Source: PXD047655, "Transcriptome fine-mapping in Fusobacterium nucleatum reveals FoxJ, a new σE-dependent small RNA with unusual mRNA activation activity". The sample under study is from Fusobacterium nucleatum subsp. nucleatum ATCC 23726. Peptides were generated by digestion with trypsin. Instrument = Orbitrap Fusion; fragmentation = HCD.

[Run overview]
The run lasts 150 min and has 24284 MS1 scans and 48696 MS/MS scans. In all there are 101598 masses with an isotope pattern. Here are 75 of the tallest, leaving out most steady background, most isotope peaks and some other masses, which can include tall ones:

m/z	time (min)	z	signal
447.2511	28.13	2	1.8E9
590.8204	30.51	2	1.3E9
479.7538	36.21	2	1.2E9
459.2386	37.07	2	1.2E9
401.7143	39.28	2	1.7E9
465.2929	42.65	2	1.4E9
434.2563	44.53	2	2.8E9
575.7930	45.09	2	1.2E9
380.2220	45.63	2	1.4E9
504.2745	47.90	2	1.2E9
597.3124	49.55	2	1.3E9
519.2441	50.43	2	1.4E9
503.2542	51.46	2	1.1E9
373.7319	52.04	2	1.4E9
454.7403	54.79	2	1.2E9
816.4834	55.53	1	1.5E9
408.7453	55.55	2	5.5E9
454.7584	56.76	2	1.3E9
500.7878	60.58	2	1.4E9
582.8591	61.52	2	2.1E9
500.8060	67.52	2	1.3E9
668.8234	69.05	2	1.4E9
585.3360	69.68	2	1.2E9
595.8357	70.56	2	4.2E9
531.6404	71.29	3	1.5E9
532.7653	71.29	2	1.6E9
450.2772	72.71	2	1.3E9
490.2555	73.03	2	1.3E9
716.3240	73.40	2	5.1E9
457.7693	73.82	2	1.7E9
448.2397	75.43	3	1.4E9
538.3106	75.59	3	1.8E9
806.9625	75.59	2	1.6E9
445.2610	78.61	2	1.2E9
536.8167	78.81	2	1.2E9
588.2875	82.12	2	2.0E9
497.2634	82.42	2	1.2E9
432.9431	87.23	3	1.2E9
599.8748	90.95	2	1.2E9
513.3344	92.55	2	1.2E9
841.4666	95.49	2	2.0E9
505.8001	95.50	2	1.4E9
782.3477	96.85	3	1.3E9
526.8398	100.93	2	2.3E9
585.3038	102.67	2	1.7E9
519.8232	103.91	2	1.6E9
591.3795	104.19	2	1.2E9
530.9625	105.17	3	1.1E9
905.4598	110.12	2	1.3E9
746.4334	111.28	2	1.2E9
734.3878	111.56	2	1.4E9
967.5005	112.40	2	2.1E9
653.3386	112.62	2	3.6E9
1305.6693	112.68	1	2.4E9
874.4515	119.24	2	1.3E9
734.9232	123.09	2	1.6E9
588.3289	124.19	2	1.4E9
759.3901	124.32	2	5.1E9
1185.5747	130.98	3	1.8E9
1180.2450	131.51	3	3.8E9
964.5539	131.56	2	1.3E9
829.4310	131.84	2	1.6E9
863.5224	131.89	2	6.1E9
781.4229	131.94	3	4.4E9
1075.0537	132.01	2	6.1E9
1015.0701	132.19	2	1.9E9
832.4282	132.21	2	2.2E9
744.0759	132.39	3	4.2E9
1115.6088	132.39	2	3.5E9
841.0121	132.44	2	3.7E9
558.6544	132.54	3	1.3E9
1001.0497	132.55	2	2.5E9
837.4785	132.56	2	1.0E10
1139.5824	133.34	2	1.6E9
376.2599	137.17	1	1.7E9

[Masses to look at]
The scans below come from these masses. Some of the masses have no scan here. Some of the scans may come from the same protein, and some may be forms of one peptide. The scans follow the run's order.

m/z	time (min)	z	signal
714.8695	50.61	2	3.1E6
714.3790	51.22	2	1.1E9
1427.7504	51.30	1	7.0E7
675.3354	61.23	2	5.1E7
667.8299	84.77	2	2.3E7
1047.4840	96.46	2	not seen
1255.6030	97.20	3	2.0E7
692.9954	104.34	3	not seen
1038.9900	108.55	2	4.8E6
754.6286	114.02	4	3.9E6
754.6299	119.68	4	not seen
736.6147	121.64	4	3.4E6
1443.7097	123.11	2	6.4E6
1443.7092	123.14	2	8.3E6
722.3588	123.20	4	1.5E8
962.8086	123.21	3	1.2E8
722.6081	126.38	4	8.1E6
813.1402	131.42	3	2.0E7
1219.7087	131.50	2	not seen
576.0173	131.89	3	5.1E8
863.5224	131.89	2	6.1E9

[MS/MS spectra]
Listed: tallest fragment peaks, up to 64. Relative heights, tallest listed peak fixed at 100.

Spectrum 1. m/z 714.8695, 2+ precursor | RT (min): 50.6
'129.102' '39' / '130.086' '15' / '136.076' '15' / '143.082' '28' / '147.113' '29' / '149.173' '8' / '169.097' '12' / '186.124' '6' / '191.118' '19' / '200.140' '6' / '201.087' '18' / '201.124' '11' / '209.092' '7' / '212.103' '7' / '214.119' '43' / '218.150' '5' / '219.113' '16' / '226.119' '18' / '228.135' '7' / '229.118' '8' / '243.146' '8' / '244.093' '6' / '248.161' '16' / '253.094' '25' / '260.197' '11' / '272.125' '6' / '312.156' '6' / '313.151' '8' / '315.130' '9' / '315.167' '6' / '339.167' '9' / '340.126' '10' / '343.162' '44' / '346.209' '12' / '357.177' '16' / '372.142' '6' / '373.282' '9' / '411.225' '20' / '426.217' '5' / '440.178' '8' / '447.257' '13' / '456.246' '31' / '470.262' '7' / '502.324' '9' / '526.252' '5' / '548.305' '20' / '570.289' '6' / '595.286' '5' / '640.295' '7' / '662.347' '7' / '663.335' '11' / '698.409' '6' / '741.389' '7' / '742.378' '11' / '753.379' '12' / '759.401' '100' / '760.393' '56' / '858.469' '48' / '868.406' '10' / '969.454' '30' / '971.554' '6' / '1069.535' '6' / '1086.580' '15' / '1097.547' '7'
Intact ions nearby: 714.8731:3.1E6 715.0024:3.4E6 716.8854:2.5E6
Assignments: 147.113 [y1], 218.150 [y2], 346.209 [y4], 447.257 [y5], 548.305 [y6], 662.347 [y7], 759.401 [y8], 858.469 [y9], 971.554 [y10], 1086.580 [y11], 143.082 [b2], 214.119 [b3], 343.162 [b4], 129.102 [y1-18], 130.086 [y1-17], 200.140 [y2-18], 201.124 [y2-17], 741.389 [y8-18], 742.378 [y8-17], 440.178 [b5-18], 186.124 [a3], 315.167 [a4], 201.087 [internal AE], 212.103 [internal PN], 229.118 [internal N(+0.98)I], 272.125 [internal AAE], 313.151 [internal PNT]
Rank 1: AAAEN(+0.98)IVPNTTGAAK, confident, 98%
From: Glyceraldehyde-3-phosphate dehydrogenase (gap, D5RAR0)

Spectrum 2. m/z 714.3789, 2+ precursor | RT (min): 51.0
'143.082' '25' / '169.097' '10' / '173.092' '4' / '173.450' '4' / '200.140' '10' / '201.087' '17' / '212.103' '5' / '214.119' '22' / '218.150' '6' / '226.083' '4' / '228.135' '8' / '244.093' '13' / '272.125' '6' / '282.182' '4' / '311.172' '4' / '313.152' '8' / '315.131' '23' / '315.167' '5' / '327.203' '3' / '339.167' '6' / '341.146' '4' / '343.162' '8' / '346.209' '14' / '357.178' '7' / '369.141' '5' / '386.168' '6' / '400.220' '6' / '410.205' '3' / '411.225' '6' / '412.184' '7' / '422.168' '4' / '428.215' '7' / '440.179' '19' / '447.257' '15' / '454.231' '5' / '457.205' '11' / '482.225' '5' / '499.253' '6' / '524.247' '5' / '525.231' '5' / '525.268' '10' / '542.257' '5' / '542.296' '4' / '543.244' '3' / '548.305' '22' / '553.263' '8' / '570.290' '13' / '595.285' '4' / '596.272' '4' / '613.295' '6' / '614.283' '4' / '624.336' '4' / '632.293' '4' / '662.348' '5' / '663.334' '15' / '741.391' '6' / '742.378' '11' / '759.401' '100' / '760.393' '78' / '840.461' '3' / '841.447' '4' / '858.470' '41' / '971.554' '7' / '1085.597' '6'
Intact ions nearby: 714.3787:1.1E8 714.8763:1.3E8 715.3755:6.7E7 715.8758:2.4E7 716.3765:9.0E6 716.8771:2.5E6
Against scan 1, the neutral mass is about 0.98 Da lighter. Recurring here: that scan's y2, y4, y5, y6, y7, y8, y9 and y10. Shifted by that mass: scan 1's y11 to 1085.597.
Assignments: 218.150 [y2], 346.209 [y4], 447.257 [y5], 548.305 [y6], 662.348 [y7], 759.401 [y8], 858.470 [y9], 971.554 [y10], 1085.597 [y11], 143.082 [b2], 214.119 [b3], 343.162 [b4], 457.205 [b5], 570.290 [b6], 200.140 [y2-18], 741.391 [y8-18], 742.378 [y8-17], 840.461 [y9-18], 841.447 [y9-17], 440.179 [b5-17], 553.263 [b6-17], 315.167 [a4], 542.296 [a6], 173.092 [internal AE-28], 201.087 [internal AE], 212.103 [internal PN], 226.083 [internal EN-18], 228.135 [internal NI], 244.093 [internal EN], 272.125 [internal AAE], 311.172 [internal VPN], 313.152 [internal PNT], 315.131 [internal AEN], 327.203 [internal NIV], 339.167 [internal ENI-18], 357.178 [internal ENI], 386.168 [internal AAEN], 428.215 [internal AENI], 542.257 [internal PNTTGA]
Rank 1: AAAENIVPNTTGAAK, confident, 99%
From: Glyceraldehyde-3-phosphate dehydrogenase (gap, D5RAR0)

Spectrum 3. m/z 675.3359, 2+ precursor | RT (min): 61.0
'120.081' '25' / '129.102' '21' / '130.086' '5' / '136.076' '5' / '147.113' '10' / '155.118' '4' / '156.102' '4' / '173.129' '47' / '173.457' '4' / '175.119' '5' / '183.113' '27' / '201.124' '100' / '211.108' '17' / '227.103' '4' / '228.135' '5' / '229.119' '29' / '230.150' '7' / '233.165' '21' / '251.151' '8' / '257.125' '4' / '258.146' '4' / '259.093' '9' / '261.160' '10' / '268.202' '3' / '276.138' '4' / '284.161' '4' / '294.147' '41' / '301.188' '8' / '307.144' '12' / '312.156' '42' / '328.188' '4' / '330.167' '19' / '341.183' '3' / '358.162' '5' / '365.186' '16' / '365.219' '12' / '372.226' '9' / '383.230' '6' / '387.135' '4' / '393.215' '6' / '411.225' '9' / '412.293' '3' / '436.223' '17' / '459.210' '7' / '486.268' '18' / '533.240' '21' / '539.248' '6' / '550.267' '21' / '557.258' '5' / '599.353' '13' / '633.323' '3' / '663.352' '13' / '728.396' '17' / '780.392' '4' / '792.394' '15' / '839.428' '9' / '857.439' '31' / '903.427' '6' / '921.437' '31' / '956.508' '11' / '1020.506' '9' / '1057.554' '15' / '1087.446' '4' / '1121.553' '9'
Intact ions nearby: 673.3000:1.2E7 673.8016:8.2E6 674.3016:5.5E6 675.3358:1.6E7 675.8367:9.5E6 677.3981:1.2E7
Assignments: 147.113 [y1], 294.147 [y2], 365.186 [y3], 436.223 [y4], 550.267 [y5], 663.352 [y6], 792.394 [y7], 921.437 [y8], 1020.506 [y9], 1121.553 [y10], 229.119 [b2], 330.167 [b3], 129.102 [y1-18], 130.086 [y1-17], 230.150 [y2-64], 276.138 [y2-18], 301.188 [y3-64], 372.226 [y4-64], 486.268 [y5-64], 533.240 [y5-17], 599.353 [y6-64], 728.396 [y7-64], 857.439 [y8-64], 903.427 [y8-18], 956.508 [y9-64], 1057.554 [y10-64], 211.108 [b2-18], 312.156 [b3-18], 411.225 [b4-18], 201.124 [a2], 228.135 [internal IN], 257.125 [internal NAA], 259.093 [internal EE], 358.162 [internal VEE], 459.210 [internal TVEE]
Rank 1: EVTVEEINAAM(+15.99)K, confident, 99%
From: Glyceraldehyde-3-phosphate dehydrogenase (gap, D5RAR0)

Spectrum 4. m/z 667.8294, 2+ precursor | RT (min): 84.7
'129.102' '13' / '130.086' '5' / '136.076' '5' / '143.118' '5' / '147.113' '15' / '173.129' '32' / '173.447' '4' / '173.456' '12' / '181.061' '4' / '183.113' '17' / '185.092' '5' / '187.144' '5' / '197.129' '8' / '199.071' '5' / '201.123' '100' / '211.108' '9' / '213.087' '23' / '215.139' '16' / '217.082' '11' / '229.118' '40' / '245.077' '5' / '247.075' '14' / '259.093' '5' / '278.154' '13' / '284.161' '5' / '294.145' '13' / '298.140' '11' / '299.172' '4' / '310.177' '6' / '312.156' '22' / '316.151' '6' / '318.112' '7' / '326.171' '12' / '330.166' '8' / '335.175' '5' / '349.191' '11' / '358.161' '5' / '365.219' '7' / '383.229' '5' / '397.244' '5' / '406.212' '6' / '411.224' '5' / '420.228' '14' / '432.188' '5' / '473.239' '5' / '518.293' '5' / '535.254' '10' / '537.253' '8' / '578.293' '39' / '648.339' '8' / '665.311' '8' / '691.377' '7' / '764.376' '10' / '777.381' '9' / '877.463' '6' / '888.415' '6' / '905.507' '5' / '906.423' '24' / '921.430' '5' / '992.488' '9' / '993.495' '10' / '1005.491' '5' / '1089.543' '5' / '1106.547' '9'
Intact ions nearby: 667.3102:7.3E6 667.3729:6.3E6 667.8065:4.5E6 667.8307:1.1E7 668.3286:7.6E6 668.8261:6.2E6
Compared with scan 3, the neutral mass is about 15.01 Da lighter. Shared peaks include scan 3's b2, b3 and y1. Moved by the same mass: scan 3's y5 to 535.254, y6 to 648.339, y7 to 777.381, y8 to 906.423, y9 to 1005.491.
Assignments: 147.113 [y1], 278.154 [y2], 349.191 [y3], 420.228 [y4], 535.254 [y5], 648.339 [y6], 777.381 [y7], 906.423 [y8], 1005.491 [y9], 1106.547 [y10], 229.118 [b2], 330.166 [b3], 129.102 [y1-18], 130.086 [y1-17], 888.415 [y8-18], 211.108 [b2-18], 312.156 [b3-18], 411.224 [b4-18], 201.123 [a2], 259.093 [internal EE], 358.161 [internal VEE]
Rank 1: EVTVEEIN(+0.98)AAMK, confident, 99%
From: Glyceraldehyde-3-phosphate dehydrogenase (gap, D5RAR0)

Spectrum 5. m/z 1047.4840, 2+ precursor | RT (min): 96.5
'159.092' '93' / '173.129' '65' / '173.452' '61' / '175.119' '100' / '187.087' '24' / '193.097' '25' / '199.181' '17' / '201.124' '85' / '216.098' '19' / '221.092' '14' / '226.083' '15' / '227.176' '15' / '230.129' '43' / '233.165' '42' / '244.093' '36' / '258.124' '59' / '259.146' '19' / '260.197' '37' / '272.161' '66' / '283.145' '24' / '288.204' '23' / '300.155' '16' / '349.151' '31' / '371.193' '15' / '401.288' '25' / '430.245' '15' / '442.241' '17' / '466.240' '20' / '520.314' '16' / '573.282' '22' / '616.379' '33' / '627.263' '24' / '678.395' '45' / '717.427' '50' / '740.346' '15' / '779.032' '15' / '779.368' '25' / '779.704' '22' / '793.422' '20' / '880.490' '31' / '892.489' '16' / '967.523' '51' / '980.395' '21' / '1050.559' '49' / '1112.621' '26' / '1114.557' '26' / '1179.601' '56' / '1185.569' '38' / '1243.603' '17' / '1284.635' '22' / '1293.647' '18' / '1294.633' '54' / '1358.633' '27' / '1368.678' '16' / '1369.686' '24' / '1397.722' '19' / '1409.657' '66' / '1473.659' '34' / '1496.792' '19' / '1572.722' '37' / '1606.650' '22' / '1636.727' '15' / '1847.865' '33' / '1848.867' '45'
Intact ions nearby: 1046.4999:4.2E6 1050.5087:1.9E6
Assignments: 175.119 [y1], 288.204 [y2], 401.288 [y3], 616.379 [y5], 717.427 [y6], 880.490 [y7], 967.523 [y8], 1114.557 [y9], 1243.603 [y10], 1358.633 [y11], 1473.659 [y12], 1636.727 [y13], 201.124 [b2], 272.161 [b3], 980.395 [b8], 1050.559 [y9-64], 1179.601 [y10-64], 1294.633 [y11-64], 1409.657 [y12-64], 1572.722 [y13-64], 173.129 [a2], 159.092 [imm. W]
Rank 1: TVAWYDN(+0.98)EM(+15.99)SYTSQLIR, confident, 99%
From: Glyceraldehyde-3-phosphate dehydrogenase (gap, D5RAR0)

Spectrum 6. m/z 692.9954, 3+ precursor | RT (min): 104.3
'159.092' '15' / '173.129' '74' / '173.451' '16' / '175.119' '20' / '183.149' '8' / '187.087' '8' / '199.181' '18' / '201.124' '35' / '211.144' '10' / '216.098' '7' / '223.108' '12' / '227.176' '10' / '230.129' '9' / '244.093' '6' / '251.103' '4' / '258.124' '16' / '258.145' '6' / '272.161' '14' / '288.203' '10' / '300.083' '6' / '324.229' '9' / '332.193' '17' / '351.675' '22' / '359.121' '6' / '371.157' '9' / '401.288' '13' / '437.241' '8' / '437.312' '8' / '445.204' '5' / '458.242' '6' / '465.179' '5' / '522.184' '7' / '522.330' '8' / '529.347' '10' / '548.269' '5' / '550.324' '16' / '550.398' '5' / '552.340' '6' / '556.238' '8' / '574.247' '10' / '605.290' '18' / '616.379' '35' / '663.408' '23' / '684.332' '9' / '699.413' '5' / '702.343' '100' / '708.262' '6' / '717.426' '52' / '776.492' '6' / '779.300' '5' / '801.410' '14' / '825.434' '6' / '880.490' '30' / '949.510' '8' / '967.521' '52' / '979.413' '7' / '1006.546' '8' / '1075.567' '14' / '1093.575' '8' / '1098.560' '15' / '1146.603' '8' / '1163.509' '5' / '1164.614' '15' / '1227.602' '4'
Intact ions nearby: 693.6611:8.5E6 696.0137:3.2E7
Compared with scan 5, this peptide measures about 16.99 Da lighter. Recurring here: that scan's b3, y1, y2, y3, y5, y6, y7 and y8.
Assignments: 175.119 [y1], 288.203 [y2], 401.288 [y3], 529.347 [y4], 616.379 [y5], 717.426 [y6], 880.490 [y7], 967.521 [y8], 1098.560 [y9], 1227.602 [y10], 201.124 [b2], 272.161 [b3], 458.242 [b4], 979.413 [b8], 699.413 [y6-18], 949.510 [y8-18], 173.129 [a2], 199.181 [internal LI-28], 216.098 [internal SQ], 223.108 [internal SY-28], 227.176 [internal LI], 230.129 [internal AW-28], 244.093 [internal NE], 251.103 [internal SY], 258.124 [internal AW], 359.121 [internal DNE], 465.179 [internal WYD], 522.184 [internal YDNE], 159.092 [imm. W]
Rank 1: TVAWYDNEMSYTSQLIR, confident, 99%
From: Glyceraldehyde-3-phosphate dehydrogenase (gap, D5RAR0)
Probably mixed in: LPEPLILDDSAIVPGTDGQK/3 at m/z 693.37, with 211.144 [b2], 332.193 [y3], 437.241 [b4], 548.269 [y5], 550.324 [b5], 605.290 [y6], 663.408 [b6], 702.343 [y7], 776.492 [b7], 801.410 [y8], 1006.546 [b9], 1093.575 [b10], 1164.614 [b11]

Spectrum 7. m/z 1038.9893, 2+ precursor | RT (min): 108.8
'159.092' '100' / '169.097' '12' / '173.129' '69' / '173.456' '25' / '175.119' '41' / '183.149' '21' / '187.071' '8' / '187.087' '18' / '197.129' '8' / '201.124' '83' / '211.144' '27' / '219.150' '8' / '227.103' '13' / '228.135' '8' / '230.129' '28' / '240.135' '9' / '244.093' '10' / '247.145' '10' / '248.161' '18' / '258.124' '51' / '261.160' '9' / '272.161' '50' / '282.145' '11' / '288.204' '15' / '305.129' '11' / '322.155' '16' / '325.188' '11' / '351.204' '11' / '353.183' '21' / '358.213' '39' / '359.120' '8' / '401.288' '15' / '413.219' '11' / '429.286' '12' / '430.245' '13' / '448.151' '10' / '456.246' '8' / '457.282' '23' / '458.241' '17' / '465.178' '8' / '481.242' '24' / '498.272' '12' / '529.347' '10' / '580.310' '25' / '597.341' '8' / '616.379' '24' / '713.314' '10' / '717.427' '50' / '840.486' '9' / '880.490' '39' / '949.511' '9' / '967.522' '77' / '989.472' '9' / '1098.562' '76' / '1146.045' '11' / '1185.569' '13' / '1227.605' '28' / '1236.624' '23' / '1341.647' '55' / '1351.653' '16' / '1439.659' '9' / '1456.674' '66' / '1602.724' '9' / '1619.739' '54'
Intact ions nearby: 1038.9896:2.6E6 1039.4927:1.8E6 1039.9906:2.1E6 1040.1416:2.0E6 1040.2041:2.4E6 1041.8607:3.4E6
Same neutral mass as scan 6, in a different charge state, but 4 min later. Recurring here: scan 6's y3, y4, y5, y6, y7, y8, y9 and y10.
Assignments: 175.119 [y1], 288.204 [y2], 401.288 [y3], 529.347 [y4], 616.379 [y5], 717.427 [y6], 880.490 [y7], 967.522 [y8], 1098.562 [y9], 1227.605 [y10], 1341.647 [y11], 1456.674 [y12], 1619.739 [y13], 201.124 [b2], 272.161 [b3], 458.241 [b4], 949.511 [y8-18], 1439.659 [y12-17], 1602.724 [y13-17], 173.129 [a2], 430.245 [a4], 230.129 [internal AW-28], 244.093 [internal NE], 258.124 [internal AW], 359.120 [internal DNE], 465.178 [internal WYD], 159.092 [imm. W]
Rank 1: TVAWYDNEMSYTSQLIR, confident, 99%
From: Glyceraldehyde-3-phosphate dehydrogenase (gap, D5RAR0)

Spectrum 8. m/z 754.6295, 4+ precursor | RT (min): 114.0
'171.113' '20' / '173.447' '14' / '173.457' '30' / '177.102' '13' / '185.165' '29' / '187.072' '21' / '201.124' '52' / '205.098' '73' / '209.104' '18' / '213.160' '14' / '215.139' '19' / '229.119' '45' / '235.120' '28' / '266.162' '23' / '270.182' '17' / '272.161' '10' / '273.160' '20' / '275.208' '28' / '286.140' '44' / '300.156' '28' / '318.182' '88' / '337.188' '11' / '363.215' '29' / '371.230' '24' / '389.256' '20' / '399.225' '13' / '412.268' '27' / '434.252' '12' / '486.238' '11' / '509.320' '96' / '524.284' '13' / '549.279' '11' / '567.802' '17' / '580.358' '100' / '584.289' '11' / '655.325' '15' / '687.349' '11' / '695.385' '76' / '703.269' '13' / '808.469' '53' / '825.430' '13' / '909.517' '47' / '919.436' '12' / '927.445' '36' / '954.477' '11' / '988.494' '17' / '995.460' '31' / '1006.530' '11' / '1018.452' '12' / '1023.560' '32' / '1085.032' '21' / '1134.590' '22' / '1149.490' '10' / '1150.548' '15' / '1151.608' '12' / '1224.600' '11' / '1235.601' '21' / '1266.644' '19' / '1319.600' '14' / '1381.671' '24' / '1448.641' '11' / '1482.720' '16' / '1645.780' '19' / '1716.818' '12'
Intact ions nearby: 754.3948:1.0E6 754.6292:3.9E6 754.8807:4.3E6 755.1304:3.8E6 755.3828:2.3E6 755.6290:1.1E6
Assignments: 275.208 [y2], 412.268 [y3], 509.320 [y4], 580.358 [y5], 695.385 [y6], 808.469 [y7], 909.517 [y8], 1023.560 [y9], 1151.608 [y10], 1266.644 [y11], 1381.671 [y12], 1482.720 [y13], 1645.780 [y14], 1716.818 [y15], 927.445 [y16(2+)], 1085.032 [y19(2+)], 1150.548 [y20(2+)], 1235.601 [y22(2+)], 205.098 [b2], 318.182 [b3], 1006.530 [y9-17], 1134.590 [y10-17], 567.802 [y10-17(2+)], 177.102 [a2], 171.113 [internal GI], 185.165 [internal IV-28], 187.072 [internal EG], 201.124 [internal VE-28], 209.104 [internal HA], 213.160 [internal IV], 215.139 [internal TI], 229.119 [internal VE], 235.120 [internal PH], 266.162 [internal HK], 270.182 [internal GIV], 286.140 [internal VEG], 300.156 [internal EGL], 363.215 [internal PHK], 399.225 [internal GIVE], 434.252 [internal APHK]
Rank 1: FGIVEGLMTTIHAYTN(+0.98)DQNTLDAPHKK, confident, 98%
From: Glyceraldehyde-3-phosphate dehydrogenase (gap, D5RAR0)

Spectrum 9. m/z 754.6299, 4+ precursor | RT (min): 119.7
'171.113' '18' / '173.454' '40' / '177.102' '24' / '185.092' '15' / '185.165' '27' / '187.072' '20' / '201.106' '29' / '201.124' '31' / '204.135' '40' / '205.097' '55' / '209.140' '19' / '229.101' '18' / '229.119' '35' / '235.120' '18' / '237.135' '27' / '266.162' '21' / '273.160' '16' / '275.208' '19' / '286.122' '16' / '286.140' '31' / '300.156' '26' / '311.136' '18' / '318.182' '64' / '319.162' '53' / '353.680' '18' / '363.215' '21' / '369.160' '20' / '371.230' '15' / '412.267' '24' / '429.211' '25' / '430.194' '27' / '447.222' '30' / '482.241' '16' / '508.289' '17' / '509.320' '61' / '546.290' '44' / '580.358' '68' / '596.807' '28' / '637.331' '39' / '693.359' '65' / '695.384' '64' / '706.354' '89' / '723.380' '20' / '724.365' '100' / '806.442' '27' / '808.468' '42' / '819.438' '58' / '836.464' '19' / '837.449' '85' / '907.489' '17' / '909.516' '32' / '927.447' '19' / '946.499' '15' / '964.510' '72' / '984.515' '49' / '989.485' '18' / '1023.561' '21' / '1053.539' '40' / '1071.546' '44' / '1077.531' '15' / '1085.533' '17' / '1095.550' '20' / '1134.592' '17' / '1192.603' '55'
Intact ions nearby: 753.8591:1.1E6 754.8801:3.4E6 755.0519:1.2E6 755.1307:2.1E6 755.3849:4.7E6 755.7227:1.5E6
Same precursor as scan 8, but 6 min later. The peaks in common include that scan's y3, y4, y5, y6, y7, y8, y9 and y16(2+).
Assignments: 275.208 [y2], 412.267 [y3], 509.320 [y4], 580.358 [y5], 695.384 [y6], 808.468 [y7], 909.516 [y8], 1023.561 [y9], 927.447 [y16(2+)], 205.097 [b2], 318.182 [b3], 546.290 [b5], 1134.592 [y10-17], 177.102 [a2], 286.140 [internal VEG], 300.156 [internal EGL], 363.215 [internal PHK]
Rank 1: FGIVEGLMTTIHAYTN(+0.98)DQNTLDAPHKK, possible, 60% / FGIVEGLMTTIHAYTNDQNTLDAPHKK isolated at M+1, unlikely, 15%
A deamidated peptide is hard to tell from a heavier isotope of the unmodified one.
From: Glyceraldehyde-3-phosphate dehydrogenase (gap, D5RAR0), if the peptide is right

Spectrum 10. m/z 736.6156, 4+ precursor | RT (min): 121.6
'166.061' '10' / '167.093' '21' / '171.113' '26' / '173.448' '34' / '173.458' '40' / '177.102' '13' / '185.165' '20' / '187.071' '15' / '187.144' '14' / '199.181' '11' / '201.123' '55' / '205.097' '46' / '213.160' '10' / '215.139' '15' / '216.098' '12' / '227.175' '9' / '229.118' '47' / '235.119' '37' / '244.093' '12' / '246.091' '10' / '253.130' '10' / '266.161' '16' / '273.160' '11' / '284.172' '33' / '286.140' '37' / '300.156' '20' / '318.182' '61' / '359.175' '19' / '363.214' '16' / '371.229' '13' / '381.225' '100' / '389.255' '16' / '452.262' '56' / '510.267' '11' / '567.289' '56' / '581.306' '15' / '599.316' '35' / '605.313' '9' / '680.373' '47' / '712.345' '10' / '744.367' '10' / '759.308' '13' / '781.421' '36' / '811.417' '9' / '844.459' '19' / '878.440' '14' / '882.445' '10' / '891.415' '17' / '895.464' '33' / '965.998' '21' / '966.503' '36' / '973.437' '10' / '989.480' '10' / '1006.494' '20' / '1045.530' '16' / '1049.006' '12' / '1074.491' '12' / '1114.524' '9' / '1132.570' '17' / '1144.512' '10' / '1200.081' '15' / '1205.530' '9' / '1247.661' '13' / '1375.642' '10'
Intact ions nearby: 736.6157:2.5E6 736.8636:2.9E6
Assignments: 284.172 [y2], 381.225 [y3], 452.262 [y4], 567.289 [y5], 680.373 [y6], 781.421 [y7], 895.464 [y8], 891.415 [y15(2+)], 1049.006 [y18(2+)], 1114.524 [y19(2+)], 205.097 [b2], 318.182 [b3], 266.161 [y2-18], 363.214 [y3-18], 878.440 [y8-17], 1006.494 [y9-17], 989.480 [y17-18(2+)], 177.102 [a2], 286.140 [internal VEG], 300.156 [internal EGL], 510.267 [internal TTIH(+57.02)]
Rank 1: FGIVEGLMTTIH(+57.02)AYTNDQNTLDAPHK, unlikely, 35%
From: Glyceraldehyde-3-phosphate dehydrogenase (gap, D5RAR0), if the peptide is right

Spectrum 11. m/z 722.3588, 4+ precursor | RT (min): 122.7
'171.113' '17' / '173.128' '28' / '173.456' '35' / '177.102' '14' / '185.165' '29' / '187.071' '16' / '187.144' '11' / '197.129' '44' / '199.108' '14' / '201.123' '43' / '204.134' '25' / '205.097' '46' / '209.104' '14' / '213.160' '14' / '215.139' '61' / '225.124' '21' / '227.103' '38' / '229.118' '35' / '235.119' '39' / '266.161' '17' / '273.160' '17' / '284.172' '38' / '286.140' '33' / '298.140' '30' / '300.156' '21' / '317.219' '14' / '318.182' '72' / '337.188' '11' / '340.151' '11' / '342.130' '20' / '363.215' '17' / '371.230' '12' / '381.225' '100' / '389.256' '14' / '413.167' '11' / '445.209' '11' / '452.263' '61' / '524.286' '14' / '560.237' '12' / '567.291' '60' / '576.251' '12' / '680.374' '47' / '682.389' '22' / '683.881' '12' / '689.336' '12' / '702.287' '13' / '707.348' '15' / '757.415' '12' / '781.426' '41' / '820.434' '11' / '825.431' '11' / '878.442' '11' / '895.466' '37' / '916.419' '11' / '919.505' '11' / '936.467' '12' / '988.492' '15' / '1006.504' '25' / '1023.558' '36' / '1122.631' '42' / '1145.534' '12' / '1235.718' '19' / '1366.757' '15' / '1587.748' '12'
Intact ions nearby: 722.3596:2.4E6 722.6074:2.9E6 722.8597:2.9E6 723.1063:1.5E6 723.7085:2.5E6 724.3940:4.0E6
Against scan 8, the neutral mass is about 129.08 Da lighter. Recurring here: scan 8's b2 and b3. Moved by the same mass: that scan's y15 to 1587.748 (y14 here).
Assignments: 284.172 [y2], 381.225 [y3], 452.263 [y4], 567.291 [y5], 680.374 [y6], 781.426 [y7], 895.466 [y8], 1587.748 [y14], 205.097 [b2], 318.182 [b3], 266.161 [y2-18], 363.215 [y3-18], 878.442 [y8-17], 1006.504 [y9-17], 177.102 [a2], 286.140 [internal VEG], 300.156 [internal EGL]
Rank 1: FGIVEGLMTTIHAYTNDQNTLDAPHK, probable, 90%
From: Glyceraldehyde-3-phosphate dehydrogenase (gap, D5RAR0)

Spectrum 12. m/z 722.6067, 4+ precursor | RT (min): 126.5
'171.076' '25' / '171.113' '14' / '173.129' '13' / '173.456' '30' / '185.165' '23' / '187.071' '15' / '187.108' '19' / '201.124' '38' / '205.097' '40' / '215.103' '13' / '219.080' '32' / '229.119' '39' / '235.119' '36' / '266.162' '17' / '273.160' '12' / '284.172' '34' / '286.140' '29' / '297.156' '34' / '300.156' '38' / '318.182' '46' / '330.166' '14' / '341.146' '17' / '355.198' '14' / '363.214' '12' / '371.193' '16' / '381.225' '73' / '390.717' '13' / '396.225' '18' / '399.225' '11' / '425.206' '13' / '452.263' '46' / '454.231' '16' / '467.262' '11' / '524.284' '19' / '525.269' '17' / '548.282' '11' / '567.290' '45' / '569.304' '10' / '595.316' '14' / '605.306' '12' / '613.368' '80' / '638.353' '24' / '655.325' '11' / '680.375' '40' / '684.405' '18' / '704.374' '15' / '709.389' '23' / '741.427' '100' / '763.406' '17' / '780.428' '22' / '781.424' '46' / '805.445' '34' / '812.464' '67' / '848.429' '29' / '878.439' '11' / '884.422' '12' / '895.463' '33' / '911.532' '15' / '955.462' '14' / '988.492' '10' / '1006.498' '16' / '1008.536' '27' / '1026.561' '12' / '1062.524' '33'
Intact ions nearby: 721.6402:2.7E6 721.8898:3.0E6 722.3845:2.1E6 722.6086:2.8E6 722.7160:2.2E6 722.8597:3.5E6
Assignments: 284.172 [y2], 381.225 [y3], 452.263 [y4], 567.290 [y5], 680.375 [y6], 781.424 [y7], 895.463 [y8], 205.097 [b2], 318.182 [b3], 266.162 [y2-18], 363.214 [y3-18], 763.406 [y7-18], 878.439 [y8-17], 1006.498 [y9-17], 286.140 [internal VEG], 300.156 [internal EGL], 330.166 [internal TLD], 399.225 [internal GIVE]
Rank 1: FGIVEGLMTTIHAYTNDQNTLDAPHK isolated at M+1, possible, 60% / FGIVEGLMTTIHAYTN(+0.98)DQNTLDAPHK, unlikely, 15%
A deamidated peptide is hard to tell from a heavier isotope of the unmodified one.
From: Glyceraldehyde-3-phosphate dehydrogenase (gap, D5RAR0), if the peptide is right

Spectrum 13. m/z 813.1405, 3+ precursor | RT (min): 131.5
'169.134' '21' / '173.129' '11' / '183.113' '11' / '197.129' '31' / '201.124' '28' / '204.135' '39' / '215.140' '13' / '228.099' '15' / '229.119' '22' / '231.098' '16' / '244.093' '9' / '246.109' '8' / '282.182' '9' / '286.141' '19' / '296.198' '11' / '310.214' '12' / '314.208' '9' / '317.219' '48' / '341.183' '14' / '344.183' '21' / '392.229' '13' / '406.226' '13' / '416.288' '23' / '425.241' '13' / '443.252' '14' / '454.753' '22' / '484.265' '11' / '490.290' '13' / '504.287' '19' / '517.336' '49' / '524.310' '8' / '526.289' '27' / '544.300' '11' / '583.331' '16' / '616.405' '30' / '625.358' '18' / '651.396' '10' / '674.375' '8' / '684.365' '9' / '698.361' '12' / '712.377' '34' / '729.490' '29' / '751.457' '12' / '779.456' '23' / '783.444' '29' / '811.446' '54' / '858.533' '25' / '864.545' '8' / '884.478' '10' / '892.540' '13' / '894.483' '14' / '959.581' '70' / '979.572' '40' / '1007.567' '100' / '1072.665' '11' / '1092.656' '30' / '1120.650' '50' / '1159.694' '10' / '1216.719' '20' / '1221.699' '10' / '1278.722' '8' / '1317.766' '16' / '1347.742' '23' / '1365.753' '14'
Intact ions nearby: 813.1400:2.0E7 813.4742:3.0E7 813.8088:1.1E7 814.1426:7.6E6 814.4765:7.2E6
Assignments: 204.135 [y2], 317.219 [y3], 416.288 [y4], 517.336 [y5], 616.405 [y6], 729.490 [y7], 858.533 [y8], 959.581 [y9], 1072.665 [y10], 1159.694 [y11], 1216.719 [y12], 1317.766 [y13], 229.119 [b2], 286.141 [b3], 712.377 [b7], 811.446 [b8], 406.226 [b8(2+)], 454.753 [b9(2+)], 1007.567 [b10], 504.287 [b10(2+)], 1120.650 [b11], 1221.699 [b12], 1278.722 [b13], 1365.753 [b14], 1347.742 [b14-18], 674.375 [b14-18(2+)], 201.124 [a2], 979.572 [a10], 1092.656 [a11], 169.134 [internal VP-28], 197.129 [internal VP], 215.140 [internal IT], 228.099 [internal TGS-18], 231.098 [internal TE], 244.093 [internal DGA], 246.109 [internal TGS], 296.198 [internal VPV], 310.214 [internal PVI], 314.208 [internal VIT], 344.183 [internal ITE], 443.252 [internal TELV]
Rank 1: LDGAAQRVPVITGSITELVTVLGK, confident, 99%
From: Glyceraldehyde-3-phosphate dehydrogenase (gap, D5RAR0)

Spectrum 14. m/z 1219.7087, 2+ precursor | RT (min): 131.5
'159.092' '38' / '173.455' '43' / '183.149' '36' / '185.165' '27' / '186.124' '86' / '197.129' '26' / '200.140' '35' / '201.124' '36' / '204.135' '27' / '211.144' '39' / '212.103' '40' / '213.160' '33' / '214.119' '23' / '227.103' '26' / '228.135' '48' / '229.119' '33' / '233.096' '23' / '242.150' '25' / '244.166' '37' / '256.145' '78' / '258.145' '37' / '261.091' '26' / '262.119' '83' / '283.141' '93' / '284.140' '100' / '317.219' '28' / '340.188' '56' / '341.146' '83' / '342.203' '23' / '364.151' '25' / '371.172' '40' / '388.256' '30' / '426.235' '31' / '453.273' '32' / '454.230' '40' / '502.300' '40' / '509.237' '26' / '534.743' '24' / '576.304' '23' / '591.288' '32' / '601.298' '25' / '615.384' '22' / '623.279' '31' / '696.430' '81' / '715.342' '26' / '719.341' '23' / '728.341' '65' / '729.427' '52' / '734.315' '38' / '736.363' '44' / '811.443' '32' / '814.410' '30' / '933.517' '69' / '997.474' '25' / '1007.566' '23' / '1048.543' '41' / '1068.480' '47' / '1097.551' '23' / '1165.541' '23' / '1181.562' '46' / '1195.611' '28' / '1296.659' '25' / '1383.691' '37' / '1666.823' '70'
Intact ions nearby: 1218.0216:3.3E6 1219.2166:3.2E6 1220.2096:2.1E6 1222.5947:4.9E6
Assignments: 204.135 [y2], 317.219 [y3], 229.119 [b2], 811.443 [b8], 1007.566 [b10], 186.124 [y2-18], 201.124 [a2], 258.145 [a3]
Rank 1: LDGAAQRVPVITGSITELVTVLGK isolated at M+1, possible, 60%
From: Glyceraldehyde-3-phosphate dehydrogenase (gap, D5RAR0), if the peptide is right

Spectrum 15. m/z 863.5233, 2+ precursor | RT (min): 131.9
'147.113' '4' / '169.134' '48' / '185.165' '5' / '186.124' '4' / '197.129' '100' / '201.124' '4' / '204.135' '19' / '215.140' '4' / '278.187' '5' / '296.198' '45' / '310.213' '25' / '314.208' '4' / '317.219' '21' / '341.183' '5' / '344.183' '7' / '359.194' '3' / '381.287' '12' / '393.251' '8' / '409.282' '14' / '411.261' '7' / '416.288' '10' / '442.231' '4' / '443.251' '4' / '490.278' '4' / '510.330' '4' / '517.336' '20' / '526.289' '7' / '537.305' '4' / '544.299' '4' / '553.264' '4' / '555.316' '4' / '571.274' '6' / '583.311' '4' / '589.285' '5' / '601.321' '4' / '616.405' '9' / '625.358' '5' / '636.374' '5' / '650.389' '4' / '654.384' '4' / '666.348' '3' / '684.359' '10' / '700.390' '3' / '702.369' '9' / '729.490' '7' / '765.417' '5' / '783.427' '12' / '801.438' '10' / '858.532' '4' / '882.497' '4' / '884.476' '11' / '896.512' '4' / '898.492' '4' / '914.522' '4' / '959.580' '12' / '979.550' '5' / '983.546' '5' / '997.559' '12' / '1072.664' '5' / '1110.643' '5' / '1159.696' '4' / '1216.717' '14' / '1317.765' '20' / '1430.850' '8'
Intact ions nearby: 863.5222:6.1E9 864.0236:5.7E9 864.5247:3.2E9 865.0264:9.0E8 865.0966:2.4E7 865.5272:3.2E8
Compared with scan 13, the neutral mass is about 711.37 Da lighter. The peaks in common include scan 13's y6, y7, y8, y9, y10, y11, y12 and y13. Moved by the same mass: scan 13's b10 to 296.198 (b3 here), b11 to 409.282 (b4 here), b12 to 510.330 (b5 here), b14 to 654.384 (b7 here).
Assignments: 147.113 [y1], 204.135 [y2], 317.219 [y3], 416.288 [y4], 517.336 [y5], 616.405 [y6], 729.490 [y7], 858.532 [y8], 959.580 [y9], 1072.664 [y10], 1159.696 [y11], 1216.717 [y12], 1317.765 [y13], 1430.850 [y14], 197.129 [b2], 296.198 [b3], 409.282 [b4], 510.330 [b5], 654.384 [b7], 997.559 [b10], 1110.643 [b11], 186.124 [y2-18], 278.187 [b3-18], 636.374 [b7-18], 979.550 [b10-18], 169.134 [a2], 381.287 [a4], 201.124 [internal SI], 215.140 [internal IT], 310.213 [internal PVI], 314.208 [internal VIT], 344.183 [internal ITE], 359.194 [internal ITGS], 411.261 [internal PVIT], 443.251 [internal TELV], 555.316 [internal PVITGS]
Rank 1: VPVITGSITELVTVLGK, confident, 99%
From: Glyceraldehyde-3-phosphate dehydrogenase (gap, D5RAR0)

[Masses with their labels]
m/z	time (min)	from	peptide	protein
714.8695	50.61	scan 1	AAAEN(+0.98)IVPNTTGAAK	gap
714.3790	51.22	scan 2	AAAENIVPNTTGAAK	gap
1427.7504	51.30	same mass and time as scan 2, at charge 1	AAAENIVPNTTGAAK	gap
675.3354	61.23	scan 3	EVTVEEINAAM(+15.99)K	gap
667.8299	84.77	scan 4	EVTVEEIN(+0.98)AAMK	gap
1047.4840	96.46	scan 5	TVAWYDN(+0.98)EM(+15.99)SYTSQLIR	gap
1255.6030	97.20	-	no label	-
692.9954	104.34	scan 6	TVAWYDNEMSYTSQLIR	gap
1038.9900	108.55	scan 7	TVAWYDNEMSYTSQLIR	gap
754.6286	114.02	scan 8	FGIVEGLMTTIHAYTN(+0.98)DQNTLDAPHKK	gap
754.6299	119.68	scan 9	FGIVEGLMTTIHAYTN(+0.98)DQNTLDAPHKK (uncertain)	gap, if the peptide is right
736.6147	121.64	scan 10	FGIVEGLMTTIH(+57.02)AYTNDQNTLDAPHK (only a guess)	gap, if the peptide is right
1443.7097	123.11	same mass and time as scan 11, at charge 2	FGIVEGLMTTIHAYTNDQNTLDAPHK	gap
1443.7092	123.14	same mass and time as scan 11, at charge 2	FGIVEGLMTTIHAYTNDQNTLDAPHK	gap
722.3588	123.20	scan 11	FGIVEGLMTTIHAYTNDQNTLDAPHK	gap
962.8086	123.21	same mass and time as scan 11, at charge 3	FGIVEGLMTTIHAYTNDQNTLDAPHK	gap
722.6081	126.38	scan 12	FGIVEGLMTTIHAYTNDQNTLDAPHK isolated at M+1 (uncertain)	gap, if the peptide is right
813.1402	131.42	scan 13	LDGAAQRVPVITGSITELVTVLGK	gap
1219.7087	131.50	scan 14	LDGAAQRVPVITGSITELVTVLGK isolated at M+1 (uncertain)	gap, if the peptide is right
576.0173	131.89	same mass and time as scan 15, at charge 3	VPVITGSITELVTVLGK	gap
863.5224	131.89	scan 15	VPVITGSITELVTVLGK	gap

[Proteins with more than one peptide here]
- Scans 1, 2, 3, 4, 5, 6, 7, 8, 11, 13 and 15: 7 peptides of Glyceraldehyde-3-phosphate dehydrogenase (gap, D5RAR0). These scans cover residues 167-193, 201-215, 228-263 and 309-325 of its 335 residues. Scans 9, 10, 12 and 14 may belong here too.